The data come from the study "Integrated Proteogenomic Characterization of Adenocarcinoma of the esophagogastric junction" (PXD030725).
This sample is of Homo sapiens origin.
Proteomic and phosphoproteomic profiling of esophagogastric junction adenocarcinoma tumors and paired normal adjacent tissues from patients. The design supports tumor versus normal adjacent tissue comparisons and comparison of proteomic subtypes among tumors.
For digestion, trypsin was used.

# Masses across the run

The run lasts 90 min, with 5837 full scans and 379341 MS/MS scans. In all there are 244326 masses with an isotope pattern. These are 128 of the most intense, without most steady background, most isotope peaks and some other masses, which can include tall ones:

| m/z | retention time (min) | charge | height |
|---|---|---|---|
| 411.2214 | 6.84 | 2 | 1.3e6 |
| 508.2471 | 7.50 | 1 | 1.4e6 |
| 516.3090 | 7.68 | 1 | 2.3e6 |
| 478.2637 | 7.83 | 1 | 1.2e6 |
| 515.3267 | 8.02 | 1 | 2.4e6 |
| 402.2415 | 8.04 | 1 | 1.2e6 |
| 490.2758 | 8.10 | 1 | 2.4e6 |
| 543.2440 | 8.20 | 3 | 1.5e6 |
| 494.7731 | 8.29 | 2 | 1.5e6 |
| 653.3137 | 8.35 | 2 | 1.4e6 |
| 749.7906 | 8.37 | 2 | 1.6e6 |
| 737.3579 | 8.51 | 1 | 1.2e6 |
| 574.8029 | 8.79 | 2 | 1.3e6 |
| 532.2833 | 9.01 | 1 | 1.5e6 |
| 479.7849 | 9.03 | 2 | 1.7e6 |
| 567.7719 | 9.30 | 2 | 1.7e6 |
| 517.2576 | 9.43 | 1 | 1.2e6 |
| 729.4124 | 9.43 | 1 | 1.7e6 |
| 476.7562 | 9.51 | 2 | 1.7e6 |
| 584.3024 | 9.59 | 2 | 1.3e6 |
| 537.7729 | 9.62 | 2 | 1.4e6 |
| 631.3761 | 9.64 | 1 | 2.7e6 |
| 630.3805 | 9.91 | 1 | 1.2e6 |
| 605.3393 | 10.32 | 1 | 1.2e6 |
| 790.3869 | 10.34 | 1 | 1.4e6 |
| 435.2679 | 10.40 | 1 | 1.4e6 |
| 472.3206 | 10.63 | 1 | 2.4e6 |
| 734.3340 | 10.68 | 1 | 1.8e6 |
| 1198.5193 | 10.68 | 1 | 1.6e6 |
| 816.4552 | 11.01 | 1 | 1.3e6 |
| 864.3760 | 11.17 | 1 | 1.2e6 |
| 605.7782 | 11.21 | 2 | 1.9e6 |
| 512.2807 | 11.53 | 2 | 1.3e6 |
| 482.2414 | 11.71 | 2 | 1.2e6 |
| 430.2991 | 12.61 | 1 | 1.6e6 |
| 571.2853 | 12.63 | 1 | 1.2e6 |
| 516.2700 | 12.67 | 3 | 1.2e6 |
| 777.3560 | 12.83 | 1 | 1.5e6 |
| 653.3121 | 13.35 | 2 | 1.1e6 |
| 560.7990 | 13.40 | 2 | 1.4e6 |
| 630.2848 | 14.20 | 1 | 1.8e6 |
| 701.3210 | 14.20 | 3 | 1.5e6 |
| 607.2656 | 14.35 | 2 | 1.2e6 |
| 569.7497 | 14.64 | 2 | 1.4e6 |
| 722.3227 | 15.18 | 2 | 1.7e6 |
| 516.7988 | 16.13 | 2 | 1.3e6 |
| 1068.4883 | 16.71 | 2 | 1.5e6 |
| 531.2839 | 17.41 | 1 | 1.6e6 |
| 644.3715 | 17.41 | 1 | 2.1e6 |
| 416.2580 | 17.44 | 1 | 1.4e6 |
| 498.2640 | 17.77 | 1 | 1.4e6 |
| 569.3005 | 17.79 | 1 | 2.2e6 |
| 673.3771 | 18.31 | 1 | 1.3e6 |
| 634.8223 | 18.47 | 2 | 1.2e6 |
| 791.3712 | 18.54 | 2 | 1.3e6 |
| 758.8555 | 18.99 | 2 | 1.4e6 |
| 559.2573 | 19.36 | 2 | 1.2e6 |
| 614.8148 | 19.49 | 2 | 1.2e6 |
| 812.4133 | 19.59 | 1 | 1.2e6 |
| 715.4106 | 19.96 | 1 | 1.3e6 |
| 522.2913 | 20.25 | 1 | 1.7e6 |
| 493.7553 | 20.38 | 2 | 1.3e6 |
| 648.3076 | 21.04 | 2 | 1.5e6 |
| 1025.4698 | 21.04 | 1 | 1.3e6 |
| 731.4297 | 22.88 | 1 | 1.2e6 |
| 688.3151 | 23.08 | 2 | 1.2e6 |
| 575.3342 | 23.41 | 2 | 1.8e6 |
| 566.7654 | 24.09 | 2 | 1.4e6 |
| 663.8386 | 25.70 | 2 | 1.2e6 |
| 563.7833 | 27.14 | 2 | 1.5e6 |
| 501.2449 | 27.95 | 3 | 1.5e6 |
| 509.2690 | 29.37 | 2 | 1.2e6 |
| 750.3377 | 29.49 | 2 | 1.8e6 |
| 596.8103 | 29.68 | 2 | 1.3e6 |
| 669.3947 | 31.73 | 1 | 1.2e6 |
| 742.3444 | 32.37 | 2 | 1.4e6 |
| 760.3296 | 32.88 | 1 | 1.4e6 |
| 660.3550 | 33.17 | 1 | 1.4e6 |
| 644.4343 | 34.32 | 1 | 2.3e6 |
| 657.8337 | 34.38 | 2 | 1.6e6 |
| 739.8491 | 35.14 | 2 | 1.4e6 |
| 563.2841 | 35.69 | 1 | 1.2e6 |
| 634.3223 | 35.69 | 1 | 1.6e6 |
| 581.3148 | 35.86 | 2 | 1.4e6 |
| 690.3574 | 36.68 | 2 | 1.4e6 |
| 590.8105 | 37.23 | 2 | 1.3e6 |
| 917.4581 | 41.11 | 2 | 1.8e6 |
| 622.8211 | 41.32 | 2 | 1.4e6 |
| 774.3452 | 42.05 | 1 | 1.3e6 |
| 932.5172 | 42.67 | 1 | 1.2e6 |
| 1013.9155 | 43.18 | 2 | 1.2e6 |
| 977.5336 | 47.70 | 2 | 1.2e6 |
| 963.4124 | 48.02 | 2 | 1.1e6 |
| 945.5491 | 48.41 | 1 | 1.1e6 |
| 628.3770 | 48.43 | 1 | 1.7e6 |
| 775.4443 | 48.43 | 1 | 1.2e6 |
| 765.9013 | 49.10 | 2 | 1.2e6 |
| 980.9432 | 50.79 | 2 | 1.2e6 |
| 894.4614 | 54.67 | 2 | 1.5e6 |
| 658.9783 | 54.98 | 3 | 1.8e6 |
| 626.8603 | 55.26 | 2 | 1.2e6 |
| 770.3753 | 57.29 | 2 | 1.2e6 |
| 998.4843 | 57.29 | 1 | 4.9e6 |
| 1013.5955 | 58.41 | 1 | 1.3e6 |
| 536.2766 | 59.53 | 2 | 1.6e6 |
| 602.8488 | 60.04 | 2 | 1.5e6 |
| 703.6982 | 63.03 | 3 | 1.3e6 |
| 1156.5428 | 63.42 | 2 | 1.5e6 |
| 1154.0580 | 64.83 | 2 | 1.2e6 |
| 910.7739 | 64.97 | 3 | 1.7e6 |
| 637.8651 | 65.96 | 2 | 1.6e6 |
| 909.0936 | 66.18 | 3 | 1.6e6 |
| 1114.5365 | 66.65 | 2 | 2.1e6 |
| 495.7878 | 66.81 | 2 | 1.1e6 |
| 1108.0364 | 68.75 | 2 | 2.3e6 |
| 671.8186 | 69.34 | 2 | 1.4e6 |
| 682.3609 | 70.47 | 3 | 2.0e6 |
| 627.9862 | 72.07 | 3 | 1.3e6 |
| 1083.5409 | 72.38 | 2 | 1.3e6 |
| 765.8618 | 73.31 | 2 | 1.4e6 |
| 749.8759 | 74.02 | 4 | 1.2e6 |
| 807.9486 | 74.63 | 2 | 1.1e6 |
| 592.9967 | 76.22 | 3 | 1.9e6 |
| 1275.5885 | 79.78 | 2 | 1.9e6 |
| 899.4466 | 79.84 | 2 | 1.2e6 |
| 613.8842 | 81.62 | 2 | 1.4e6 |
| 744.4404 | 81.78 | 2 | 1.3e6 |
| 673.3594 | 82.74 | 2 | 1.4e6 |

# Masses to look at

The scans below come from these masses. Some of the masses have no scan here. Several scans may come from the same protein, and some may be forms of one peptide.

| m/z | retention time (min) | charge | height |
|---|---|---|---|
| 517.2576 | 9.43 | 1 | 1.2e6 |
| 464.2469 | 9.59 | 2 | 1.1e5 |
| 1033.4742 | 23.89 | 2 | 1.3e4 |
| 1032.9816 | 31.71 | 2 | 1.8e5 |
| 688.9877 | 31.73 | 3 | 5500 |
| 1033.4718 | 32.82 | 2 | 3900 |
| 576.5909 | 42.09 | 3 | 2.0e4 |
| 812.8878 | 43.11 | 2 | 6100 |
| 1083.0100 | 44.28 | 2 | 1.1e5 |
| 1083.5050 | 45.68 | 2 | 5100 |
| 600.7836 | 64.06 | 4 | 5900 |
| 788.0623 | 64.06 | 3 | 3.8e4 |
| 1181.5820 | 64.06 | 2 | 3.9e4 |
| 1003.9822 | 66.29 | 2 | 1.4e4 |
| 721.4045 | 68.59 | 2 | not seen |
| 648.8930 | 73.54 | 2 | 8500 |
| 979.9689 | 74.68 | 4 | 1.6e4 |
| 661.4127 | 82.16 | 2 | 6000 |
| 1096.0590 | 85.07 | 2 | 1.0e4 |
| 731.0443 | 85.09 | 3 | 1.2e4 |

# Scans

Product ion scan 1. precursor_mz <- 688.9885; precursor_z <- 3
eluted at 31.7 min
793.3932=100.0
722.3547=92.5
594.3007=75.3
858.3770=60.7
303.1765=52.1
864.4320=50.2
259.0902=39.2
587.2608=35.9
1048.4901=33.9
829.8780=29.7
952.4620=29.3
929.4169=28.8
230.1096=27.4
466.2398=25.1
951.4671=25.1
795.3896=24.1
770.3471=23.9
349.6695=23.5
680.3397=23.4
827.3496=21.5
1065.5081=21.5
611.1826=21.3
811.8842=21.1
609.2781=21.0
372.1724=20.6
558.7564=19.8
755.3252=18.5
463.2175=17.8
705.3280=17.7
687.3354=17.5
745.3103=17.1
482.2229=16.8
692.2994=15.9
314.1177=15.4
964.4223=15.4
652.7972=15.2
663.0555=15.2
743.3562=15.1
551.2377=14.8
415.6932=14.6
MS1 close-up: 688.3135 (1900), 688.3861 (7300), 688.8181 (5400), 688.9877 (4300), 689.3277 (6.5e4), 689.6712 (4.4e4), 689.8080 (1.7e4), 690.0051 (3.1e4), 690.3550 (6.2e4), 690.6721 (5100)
Sequences that fit: {"EELQSGVDAANSAAQQYQR": "near certain, 99%"}
From: Ras GTPase-activating-like protein IQGAP1 (IQGAP1, P46940)
Peak labels:
793.3932 y6
722.3547 y5
594.3007 y4
858.3770 b8
303.1765 y2
864.4320 y7
259.0902 b2
587.2608 b5
1048.4901 y9-17
952.4620 y8 M+1
929.4169 b9
466.2398 y3
951.4671 y8
1065.5081 y9
372.1724 b3
705.3280 y5-17
482.2229 b4-18
652.7972 y12-18^2
743.3562 b7

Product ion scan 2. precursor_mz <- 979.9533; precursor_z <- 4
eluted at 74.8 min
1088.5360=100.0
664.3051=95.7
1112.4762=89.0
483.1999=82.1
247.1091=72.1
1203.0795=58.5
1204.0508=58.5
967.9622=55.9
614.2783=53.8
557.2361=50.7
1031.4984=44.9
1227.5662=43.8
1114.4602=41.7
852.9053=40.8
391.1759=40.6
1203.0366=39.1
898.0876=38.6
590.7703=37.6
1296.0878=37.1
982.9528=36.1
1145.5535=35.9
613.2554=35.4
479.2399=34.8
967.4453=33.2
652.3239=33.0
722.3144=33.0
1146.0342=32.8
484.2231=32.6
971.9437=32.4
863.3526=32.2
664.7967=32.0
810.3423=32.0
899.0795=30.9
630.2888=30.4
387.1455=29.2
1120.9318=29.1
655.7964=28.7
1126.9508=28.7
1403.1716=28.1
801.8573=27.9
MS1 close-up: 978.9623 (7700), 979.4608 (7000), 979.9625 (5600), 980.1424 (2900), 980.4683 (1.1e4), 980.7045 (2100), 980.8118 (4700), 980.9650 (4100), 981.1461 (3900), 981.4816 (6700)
Sequences that fit: {"AQAHAENNEFITWNDIQAC[Carbamidomethyl]VDHVN[Deamidated]LVVQEEHER": "likely, 70%", "AQAHAENNEFITWNDIQAC[Carbamidomethyl]VDHVNLVVQ[Deamidated]EEHER": "long shot, 10%", "AQAHAENNEFITWN[Deamidated]DIQAC[Carbamidomethyl]VDHVNLVVQEEHER": "long shot, 5%"}
These differ only in where the modification sits.
From: Ras GTPase-activating-like protein IQGAP1 (IQGAP1, P46940)
Peak labels under the best match:
1088.5360 y18^2
1112.4762 b10
483.1999 b9^2
1203.0795 y20^2
967.9622 y16^2
391.1759 b4-17
898.0876 y22^3
1296.0878 y21^2
982.9528 b17-18^2
479.2399 b5
722.3144 b7
1146.0342 y19^2
810.3423 y6-17
1403.1716 y23^2

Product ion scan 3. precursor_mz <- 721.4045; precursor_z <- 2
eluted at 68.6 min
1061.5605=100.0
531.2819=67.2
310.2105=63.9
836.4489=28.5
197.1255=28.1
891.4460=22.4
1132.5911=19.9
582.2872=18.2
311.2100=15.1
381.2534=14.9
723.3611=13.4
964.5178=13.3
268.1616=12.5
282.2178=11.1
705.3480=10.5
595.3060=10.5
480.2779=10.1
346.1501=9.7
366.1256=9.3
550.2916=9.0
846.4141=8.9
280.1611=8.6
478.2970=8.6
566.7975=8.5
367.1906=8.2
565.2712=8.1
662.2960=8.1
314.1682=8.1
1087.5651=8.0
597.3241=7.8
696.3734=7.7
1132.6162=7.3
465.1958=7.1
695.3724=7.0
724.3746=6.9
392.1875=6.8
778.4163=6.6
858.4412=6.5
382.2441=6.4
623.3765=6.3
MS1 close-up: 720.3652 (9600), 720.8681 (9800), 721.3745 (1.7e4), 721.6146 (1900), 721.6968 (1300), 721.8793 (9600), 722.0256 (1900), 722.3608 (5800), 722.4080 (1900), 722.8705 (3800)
Sequences that fit: {"[Delta:H(2)C(2)]-LGLAPQIQDLYGK": "very likely, 90%"}
From: Ras GTPase-activating-like protein IQGAP1 (IQGAP1, P46940)
Peak labels:
1061.5605 y9
531.2819 y9^2
310.2105 b3
836.4489 y7
197.1255 b2
1132.5911 y10
582.2872 int(PQIQD)
381.2534 b4
723.3611 y6
964.5178 y8
282.2178 a3
705.3480 y6-18
595.3060 y5
480.2779 y4
478.2970 b5
566.7975 y10^2
367.1906 y3
695.3724 int(PQIQDL)

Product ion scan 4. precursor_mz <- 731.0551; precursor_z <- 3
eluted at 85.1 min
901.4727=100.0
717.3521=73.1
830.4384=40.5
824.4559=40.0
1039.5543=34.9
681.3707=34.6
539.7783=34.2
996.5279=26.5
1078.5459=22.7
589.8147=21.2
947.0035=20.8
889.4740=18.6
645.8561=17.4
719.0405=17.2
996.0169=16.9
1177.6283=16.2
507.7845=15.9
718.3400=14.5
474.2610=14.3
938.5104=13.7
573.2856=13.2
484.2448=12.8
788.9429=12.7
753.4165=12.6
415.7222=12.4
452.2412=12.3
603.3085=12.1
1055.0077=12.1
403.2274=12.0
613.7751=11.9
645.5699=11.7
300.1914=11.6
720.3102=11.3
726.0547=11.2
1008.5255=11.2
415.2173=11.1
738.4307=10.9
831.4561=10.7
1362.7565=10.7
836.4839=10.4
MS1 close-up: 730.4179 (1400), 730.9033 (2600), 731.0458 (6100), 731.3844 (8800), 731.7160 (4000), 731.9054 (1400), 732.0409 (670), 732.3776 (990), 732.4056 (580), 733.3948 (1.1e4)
Sequences that fit: {"LSVDEAALHAAVIAINEAIDR": "near certain, 99%"}
From: Ras GTPase-activating-like protein IQGAP1 (IQGAP1, P46940)
Peak labels:
901.4727 y8
717.3521 y6
830.4384 y7
824.4559 y16^2
1039.5543 y20^2
681.3707 b14^2
539.7783 b11^2
996.5279 y9-18
1078.5459 b11
645.8561 b13^2
996.0169 y19^2
1177.6283 b12
507.7845 y9^2
474.2610 y4
788.9429 y15^2
753.4165 y14^2
415.7222 y7^2
603.3085 y5
403.2274 y3
300.1914 b3
415.2173 b4

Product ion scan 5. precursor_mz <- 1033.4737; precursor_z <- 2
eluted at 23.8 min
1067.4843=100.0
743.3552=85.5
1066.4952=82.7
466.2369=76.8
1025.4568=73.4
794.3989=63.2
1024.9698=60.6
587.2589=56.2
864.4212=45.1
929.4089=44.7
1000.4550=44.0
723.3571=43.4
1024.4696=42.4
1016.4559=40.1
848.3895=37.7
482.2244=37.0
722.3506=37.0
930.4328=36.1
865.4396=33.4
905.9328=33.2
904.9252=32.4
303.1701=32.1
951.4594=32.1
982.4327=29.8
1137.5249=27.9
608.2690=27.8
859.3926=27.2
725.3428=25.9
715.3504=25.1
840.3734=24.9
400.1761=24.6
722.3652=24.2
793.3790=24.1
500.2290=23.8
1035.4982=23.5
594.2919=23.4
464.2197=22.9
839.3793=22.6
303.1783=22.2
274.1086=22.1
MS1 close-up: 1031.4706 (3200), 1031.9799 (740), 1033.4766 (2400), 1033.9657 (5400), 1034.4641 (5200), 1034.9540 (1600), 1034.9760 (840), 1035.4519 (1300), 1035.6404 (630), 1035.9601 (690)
Against scan 1, the neutral mass is about 0.99 Da heavier. Recurring here: scan 1's b9, y2, y3, y4, y5, y6, y7 and y8. Moved by the same mass: that scan's y9 to 1066.4952.
Sequences that fit: {"EELQSGVDAAN[Deamidated]SAAQQYQR": "near certain, 98%"}
From: Ras GTPase-activating-like protein IQGAP1 (IQGAP1, P46940)
Peak labels:
743.3552 b7
1066.4952 y9
466.2369 y3
1024.9698 parent-17^2
587.2589 b5
864.4212 y7
929.4089 b9
1000.4550 b10
1024.4696 parent-18^2
482.2244 b4-18
951.4594 y8
982.4327 b10-18
1137.5249 y10
725.3428 b7-18
840.3734 b8-18
722.3652 y5
793.3790 y6
500.2290 b4
594.2919 y4
839.3793 y16-17^2
303.1783 y2

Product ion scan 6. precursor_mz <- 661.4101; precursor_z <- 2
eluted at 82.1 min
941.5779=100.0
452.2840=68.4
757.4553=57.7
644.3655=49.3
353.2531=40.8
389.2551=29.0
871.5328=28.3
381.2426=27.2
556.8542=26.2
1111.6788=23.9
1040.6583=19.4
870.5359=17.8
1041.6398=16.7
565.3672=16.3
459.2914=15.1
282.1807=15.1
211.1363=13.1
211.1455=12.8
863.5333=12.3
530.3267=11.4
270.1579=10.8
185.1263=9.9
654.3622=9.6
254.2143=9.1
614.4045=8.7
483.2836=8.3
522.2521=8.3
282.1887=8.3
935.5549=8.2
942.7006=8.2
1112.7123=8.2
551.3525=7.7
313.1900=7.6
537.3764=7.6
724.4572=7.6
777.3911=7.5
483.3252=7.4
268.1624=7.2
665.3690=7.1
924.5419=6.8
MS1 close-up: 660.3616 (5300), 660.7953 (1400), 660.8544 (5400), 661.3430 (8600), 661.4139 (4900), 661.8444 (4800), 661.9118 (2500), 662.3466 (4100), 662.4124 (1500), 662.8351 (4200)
Sequences that fit: {"[Delta:H(2)C(2)]-LAAVALINAAIQK": "very likely, 85%"}
From: Ras GTPase-activating-like protein IQGAP1 (IQGAP1, P46940)
Peak labels:
941.5779 y9
452.2840 b5
757.4553 y7
644.3655 y6
353.2531 a4
381.2426 b4
1111.6788 y11
1040.6583 y10
870.5359 y8
565.3672 b6
459.2914 y4
282.1807 b3
211.1455 b2
863.5333 b9
530.3267 y5
185.1263 int(AL)
537.3764 a6
924.5419 y9-17

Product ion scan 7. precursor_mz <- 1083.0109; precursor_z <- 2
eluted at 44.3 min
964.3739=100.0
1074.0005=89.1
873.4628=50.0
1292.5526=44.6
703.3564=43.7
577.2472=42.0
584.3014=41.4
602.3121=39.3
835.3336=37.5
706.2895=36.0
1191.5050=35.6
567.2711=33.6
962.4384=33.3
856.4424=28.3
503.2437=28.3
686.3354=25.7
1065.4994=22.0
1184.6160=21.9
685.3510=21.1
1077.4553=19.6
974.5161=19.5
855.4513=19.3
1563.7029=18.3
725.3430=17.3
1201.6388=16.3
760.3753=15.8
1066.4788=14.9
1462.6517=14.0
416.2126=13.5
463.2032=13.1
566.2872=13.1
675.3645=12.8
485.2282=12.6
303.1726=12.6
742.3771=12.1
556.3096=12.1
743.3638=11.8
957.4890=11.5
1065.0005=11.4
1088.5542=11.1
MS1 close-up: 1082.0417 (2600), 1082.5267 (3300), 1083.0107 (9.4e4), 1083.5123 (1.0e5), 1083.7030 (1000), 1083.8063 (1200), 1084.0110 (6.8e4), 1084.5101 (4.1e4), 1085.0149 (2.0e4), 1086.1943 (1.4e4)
Sequences that fit: {"QLSSSVTGLTNIEEENC[Carbamidomethyl]QR": "near certain, 99%"}
From: Ras GTPase-activating-like protein IQGAP1 (IQGAP1, P46940)
Peak labels:
964.3739 y7
1074.0005 parent-18^2
873.4628 b9
1292.5526 y10
703.3564 b7
577.2472 y4
584.3014 b6-18
602.3121 b6
835.3336 y6
706.2895 y5
1191.5050 y9
962.4384 y17^2
856.4424 b9-17
503.2437 b5
686.3354 b7-17
1184.6160 b12-17
685.3510 b7-18
1077.4553 y8
974.5161 b10
855.4513 b9-18
1563.7029 y13
1201.6388 b12
760.3753 b8
1462.6517 y12
416.2126 b4
463.2032 y3
675.3645 a7
485.2282 b5-18
303.1726 y2
742.3771 b8-18
743.3638 b8-17
957.4890 b10-17
1088.5542 b11

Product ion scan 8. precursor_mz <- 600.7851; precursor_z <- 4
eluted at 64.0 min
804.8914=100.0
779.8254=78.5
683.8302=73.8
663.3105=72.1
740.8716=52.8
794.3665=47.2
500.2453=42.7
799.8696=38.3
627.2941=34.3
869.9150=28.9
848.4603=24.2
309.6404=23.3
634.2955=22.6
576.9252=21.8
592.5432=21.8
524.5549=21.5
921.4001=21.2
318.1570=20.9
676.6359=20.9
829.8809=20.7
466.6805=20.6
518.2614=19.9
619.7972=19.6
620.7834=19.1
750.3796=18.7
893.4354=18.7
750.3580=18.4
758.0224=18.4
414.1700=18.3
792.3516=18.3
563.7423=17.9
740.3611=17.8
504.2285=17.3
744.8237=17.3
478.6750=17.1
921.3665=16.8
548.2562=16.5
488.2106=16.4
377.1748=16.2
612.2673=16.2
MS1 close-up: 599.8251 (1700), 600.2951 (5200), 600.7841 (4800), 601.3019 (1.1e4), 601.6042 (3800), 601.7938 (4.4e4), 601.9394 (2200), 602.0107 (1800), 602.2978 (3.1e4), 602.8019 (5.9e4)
Sequences that fit: {"ERDVYEELLTQAEIQGNINK + a calcium ion in place of two protons (+37.947 Da) (site open)": "toss-up, 40%"}
From: Ras GTPase-activating-like protein IQGAP1 (IQGAP1, P46940), if the peptide is right
Peak labels:
804.8914 y14^2
683.8302 y12^2
663.3105 b5
500.2453 b4
627.2941 y11^2
921.4001 b7
792.3516 b6
504.2285 y9-17^2

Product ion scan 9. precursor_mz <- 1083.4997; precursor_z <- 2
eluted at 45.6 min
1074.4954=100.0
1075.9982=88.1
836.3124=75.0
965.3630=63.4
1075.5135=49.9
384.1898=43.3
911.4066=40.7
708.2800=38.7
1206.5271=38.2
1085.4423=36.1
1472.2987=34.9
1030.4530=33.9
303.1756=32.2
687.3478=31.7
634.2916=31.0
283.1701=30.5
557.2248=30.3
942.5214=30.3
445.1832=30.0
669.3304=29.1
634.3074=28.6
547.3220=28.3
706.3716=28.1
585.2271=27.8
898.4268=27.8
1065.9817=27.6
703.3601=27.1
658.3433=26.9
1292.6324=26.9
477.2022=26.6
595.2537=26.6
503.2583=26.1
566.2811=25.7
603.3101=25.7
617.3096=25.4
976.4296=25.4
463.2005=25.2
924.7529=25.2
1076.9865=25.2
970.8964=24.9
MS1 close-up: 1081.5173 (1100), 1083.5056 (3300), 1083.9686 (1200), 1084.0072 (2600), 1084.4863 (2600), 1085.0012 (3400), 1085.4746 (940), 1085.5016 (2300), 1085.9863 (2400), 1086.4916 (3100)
Sequences that fit: {"QLSSSVTGLTNIEEEN[Deamidated]C[Carbamidomethyl]QR": "toss-up, 40%"}
From: Ras GTPase-activating-like protein IQGAP1 (IQGAP1, P46940), if the peptide is right
Peak labels:
1074.4954 parent-18^2
836.3124 y6
965.3630 y7
303.1756 y2
703.3601 b7
463.2005 y3

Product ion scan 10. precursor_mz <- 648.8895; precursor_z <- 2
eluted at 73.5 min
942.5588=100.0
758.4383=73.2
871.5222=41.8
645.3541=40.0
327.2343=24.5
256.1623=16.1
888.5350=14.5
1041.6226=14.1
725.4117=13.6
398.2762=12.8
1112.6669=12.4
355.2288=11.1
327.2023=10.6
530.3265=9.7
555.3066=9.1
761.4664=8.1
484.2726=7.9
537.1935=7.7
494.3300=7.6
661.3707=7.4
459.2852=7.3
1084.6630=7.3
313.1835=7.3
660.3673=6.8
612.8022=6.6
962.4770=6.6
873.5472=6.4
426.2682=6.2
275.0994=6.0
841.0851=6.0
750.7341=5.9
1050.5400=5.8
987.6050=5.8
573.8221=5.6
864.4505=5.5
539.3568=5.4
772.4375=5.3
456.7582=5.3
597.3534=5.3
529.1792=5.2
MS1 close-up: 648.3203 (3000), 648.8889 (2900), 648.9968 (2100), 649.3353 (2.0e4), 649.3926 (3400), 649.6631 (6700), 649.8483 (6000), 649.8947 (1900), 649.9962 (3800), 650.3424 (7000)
Sequences that fit: {"LAAVALIN[Deamidated]AAIQK": "near certain, 98%"}
From: Ras GTPase-activating-like protein IQGAP1 (IQGAP1, P46940)
Peak labels:
942.5588 y9
758.4383 y7
871.5222 y8
645.3541 y6
256.1623 b3
1041.6226 y10
398.2762 a5
1112.6669 y11
355.2288 b4
530.3265 y5
459.2852 y4
313.1835 int(AIQ)
426.2682 b5
539.3568 b6

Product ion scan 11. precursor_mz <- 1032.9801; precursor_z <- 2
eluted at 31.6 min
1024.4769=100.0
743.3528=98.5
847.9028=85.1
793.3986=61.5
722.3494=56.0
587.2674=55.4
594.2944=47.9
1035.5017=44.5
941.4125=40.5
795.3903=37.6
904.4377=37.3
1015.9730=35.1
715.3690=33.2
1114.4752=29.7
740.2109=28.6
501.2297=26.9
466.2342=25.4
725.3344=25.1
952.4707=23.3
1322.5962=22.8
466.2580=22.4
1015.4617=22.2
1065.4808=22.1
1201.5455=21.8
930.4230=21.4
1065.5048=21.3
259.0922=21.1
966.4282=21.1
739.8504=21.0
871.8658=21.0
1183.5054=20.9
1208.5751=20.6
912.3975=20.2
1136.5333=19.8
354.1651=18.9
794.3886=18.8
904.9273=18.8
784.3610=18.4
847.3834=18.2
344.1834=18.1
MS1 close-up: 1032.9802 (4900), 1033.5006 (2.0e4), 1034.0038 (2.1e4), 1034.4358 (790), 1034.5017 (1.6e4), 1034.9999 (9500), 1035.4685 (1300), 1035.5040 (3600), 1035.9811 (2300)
The same neutral mass as scan 1, at another charge and at about the same time. Shared peaks include that scan's b2, b5, b7, y3, y4, y5, y6 and y9.
Sequences that fit: {"EELQSGVDAANSAAQQYQR": "near certain, 99%"}
From: Ras GTPase-activating-like protein IQGAP1 (IQGAP1, P46940)
Peak labels:
1024.4769 parent-17^2
743.3528 b7
793.3986 y6
722.3494 y5
587.2674 b5
594.2944 y4
1114.4752 b11
466.2342 y3
725.3344 b7-18
1322.5962 y12
1201.5455 b12
1065.5048 y9
259.0922 b2
739.8504 y14^2
1183.5054 b12-18
912.3975 b9-17
1136.5333 y10
354.1651 b3-18
847.3834 y16^2
344.1834 a3

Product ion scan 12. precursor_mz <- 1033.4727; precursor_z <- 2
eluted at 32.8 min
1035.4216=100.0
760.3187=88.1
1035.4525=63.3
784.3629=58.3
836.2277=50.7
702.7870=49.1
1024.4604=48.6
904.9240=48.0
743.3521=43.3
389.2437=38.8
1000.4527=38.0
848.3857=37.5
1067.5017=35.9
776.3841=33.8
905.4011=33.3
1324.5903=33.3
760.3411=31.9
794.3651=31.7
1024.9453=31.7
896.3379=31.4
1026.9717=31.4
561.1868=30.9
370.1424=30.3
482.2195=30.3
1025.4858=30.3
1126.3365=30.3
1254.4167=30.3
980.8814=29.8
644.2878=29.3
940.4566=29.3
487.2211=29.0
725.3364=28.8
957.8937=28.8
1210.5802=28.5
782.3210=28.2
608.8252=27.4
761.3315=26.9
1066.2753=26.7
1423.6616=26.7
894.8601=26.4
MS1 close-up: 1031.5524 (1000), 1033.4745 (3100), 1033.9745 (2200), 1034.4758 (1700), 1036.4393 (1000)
Sequences that fit: unidentified

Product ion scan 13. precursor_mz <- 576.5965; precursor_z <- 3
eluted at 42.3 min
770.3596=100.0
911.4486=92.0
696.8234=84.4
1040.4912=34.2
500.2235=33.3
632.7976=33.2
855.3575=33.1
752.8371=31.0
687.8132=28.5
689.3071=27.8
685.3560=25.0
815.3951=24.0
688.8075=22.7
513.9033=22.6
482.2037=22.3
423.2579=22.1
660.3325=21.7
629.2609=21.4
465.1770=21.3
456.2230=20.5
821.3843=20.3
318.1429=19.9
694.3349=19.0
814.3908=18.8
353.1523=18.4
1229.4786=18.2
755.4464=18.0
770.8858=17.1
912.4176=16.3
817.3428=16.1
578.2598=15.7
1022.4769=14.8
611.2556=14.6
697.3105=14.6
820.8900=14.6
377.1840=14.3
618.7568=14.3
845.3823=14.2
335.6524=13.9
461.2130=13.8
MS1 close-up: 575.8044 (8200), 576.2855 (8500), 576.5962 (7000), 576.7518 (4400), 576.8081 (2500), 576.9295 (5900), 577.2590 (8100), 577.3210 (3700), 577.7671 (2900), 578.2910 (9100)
Sequences that fit: unassigned

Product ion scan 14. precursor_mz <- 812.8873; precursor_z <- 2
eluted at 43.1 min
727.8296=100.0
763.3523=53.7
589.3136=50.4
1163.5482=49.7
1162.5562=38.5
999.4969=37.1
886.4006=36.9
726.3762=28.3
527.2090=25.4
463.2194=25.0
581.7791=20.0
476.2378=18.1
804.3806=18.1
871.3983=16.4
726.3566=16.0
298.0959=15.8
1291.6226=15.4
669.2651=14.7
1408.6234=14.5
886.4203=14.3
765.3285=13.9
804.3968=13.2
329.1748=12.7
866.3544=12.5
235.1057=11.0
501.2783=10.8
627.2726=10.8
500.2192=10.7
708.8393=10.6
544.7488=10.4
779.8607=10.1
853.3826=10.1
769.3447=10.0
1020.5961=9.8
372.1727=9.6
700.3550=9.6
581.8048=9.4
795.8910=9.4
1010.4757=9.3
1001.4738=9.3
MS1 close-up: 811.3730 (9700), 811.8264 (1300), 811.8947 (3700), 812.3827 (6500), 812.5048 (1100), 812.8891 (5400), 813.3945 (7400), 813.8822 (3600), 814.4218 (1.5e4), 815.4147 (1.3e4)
Sequences that fit: {"VAYEYLC[Carbamidomethyl]HLEEAK": "near certain, 99%"}
From: Ras GTPase-activating-like protein IQGAP1 (IQGAP1, P46940)
Peak labels:
727.8296 y11^2
763.3523 y12^2
589.3136 y5
1162.5562 y9
999.4969 y8
886.4006 y7
726.3762 y6
527.2090 int(AYEY)
463.2194 b4
581.7791 y9^2
476.2378 y4
804.3806 parent-17^2
298.0959 int(C[Carbamidomethyl]H)
1291.6226 y10
235.1057 int(AY)

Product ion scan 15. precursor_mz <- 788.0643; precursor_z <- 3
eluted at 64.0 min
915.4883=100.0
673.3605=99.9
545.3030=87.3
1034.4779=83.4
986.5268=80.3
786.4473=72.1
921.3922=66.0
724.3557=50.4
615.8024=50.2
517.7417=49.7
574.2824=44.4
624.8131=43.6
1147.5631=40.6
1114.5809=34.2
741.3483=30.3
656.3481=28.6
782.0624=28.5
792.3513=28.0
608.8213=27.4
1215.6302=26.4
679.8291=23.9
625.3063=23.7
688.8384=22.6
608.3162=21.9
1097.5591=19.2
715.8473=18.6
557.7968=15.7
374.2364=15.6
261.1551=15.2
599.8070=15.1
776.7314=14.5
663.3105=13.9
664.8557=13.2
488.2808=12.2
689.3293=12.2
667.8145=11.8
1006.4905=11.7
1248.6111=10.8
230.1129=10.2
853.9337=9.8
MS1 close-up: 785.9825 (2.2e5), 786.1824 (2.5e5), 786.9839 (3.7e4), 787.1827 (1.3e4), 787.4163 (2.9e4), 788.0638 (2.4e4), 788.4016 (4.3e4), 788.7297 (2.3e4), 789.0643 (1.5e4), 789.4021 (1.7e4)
Sequences that fit: {"ERDVYEELLTQAEIQGNINK": "near certain, 99%"}
From: Ras GTPase-activating-like protein IQGAP1 (IQGAP1, P46940)
Peak labels:
915.4883 y8
673.3605 y6
545.3030 y5
1034.4779 b8
986.5268 y9
786.4473 y7
921.3922 b7
724.3557 b12^2
615.8024 b10-18^2
517.7417 b8^2
574.2824 b9^2
624.8131 b10^2
1147.5631 b9
1114.5809 y10
782.0624 parent-18^3
792.3513 b6
608.8213 y11^2 M+1
1215.6302 y11
679.8291 b11-18^2
688.8384 b11^2
608.3162 y11^2
1097.5591 y10-17
715.8473 b12-17^2
557.7968 y10^2
374.2364 y3
261.1551 y2
599.8070 y11-17^2
663.3105 b5
664.8557 y12^2
488.2808 y4
1248.6111 b10
230.1129 int(TQ)

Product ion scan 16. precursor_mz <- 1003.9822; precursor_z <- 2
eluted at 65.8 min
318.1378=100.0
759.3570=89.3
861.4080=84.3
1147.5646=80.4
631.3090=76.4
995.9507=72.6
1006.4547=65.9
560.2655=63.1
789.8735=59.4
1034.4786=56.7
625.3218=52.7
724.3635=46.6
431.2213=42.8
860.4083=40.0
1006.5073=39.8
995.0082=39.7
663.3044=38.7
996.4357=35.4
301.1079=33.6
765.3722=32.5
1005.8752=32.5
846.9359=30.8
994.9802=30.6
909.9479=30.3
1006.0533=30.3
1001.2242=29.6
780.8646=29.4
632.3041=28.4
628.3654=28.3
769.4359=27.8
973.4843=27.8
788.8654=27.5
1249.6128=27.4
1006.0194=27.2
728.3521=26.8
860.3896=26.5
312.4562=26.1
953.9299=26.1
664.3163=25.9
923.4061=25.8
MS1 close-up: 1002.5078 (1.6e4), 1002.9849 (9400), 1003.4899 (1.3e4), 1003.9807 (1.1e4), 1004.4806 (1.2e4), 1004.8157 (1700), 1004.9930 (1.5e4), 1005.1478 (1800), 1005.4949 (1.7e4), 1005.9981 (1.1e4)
Compared with scan 15, the neutral mass is about 355.22 Da lighter. The peaks in common include scan 15's b5, b8, b9 and b12^2. Moved by the same mass: that scan's y6 to 318.1378 (y3 here), y7 to 431.2213 (y4 here), y8 to 560.2655 (y5 here), y9 to 631.3090 (y6 here), y10 to 759.3570 (y7 here).
Sequences that fit: {"ERDVYEELLTQAEIQGN": "near certain, 99%"}
From: Ras GTPase-activating-like protein IQGAP1 (IQGAP1, P46940)
Peak labels:
318.1378 y3
759.3570 y7
1147.5646 b9
631.3090 y6
560.2655 y5
1034.4786 b8
724.3635 b12^2
431.2213 y4
860.4083 y8
663.3044 b5
301.1079 y3-17
994.9802 parent-18^2
973.4843 y9
788.8654 b13^2

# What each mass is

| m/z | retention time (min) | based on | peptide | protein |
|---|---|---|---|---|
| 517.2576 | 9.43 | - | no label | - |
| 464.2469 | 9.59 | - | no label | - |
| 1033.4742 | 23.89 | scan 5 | EELQSGVDAAN[Deamidated]SAAQQYQR | IQGAP1 |
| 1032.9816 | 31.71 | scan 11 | EELQSGVDAANSAAQQYQR | IQGAP1 |
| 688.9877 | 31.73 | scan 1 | EELQSGVDAANSAAQQYQR | IQGAP1 |
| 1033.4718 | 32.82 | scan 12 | no label | - |
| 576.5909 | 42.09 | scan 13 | no label | - |
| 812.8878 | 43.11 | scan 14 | VAYEYLC[Carbamidomethyl]HLEEAK | IQGAP1 |
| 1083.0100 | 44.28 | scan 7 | QLSSSVTGLTNIEEENC[Carbamidomethyl]QR | IQGAP1 |
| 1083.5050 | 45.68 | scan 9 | QLSSSVTGLTNIEEEN[Deamidated]C[Carbamidomethyl]QR (only a guess) | IQGAP1, if the peptide is right |
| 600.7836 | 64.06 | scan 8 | ERDVYEELLTQAEIQGNINK with a calcium ion in place of two protons (+37.947 Da) (unlocalised) (only a guess) | IQGAP1, if the peptide is right |
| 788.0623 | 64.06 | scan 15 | ERDVYEELLTQAEIQGNINK | IQGAP1 |
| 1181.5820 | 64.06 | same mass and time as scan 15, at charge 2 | ERDVYEELLTQAEIQGNINK | IQGAP1 |
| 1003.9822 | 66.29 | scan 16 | ERDVYEELLTQAEIQGN | IQGAP1 |
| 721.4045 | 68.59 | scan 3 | [Delta:H(2)C(2)]-LGLAPQIQDLYGK | IQGAP1 |
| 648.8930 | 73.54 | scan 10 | LAAVALIN[Deamidated]AAIQK | IQGAP1 |
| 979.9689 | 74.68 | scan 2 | AQAHAENNEFITWNDIQAC[Carbamidomethyl]VDHVN[Deamidated]LVVQEEHER (site uncertain) | IQGAP1 |
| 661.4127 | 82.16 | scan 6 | [Delta:H(2)C(2)]-LAAVALINAAIQK | IQGAP1 |
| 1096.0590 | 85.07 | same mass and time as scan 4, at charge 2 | LSVDEAALHAAVIAINEAIDR | IQGAP1 |
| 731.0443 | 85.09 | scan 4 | LSVDEAALHAAVIAINEAIDR | IQGAP1 |

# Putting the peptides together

- Scans 1, 2, 3, 4, 5, 6, 7, 10, 11, 14, 15 and 16: 9 peptides of Ras GTPase-activating-like protein IQGAP1 (IQGAP1, P46940). These scans cover residues 39-51, 162-174, 210-230, 283-302, 369-387, 389-401, 478-496 and 506-538 of its 1657 residues. Scans 8 and 9 may belong here too.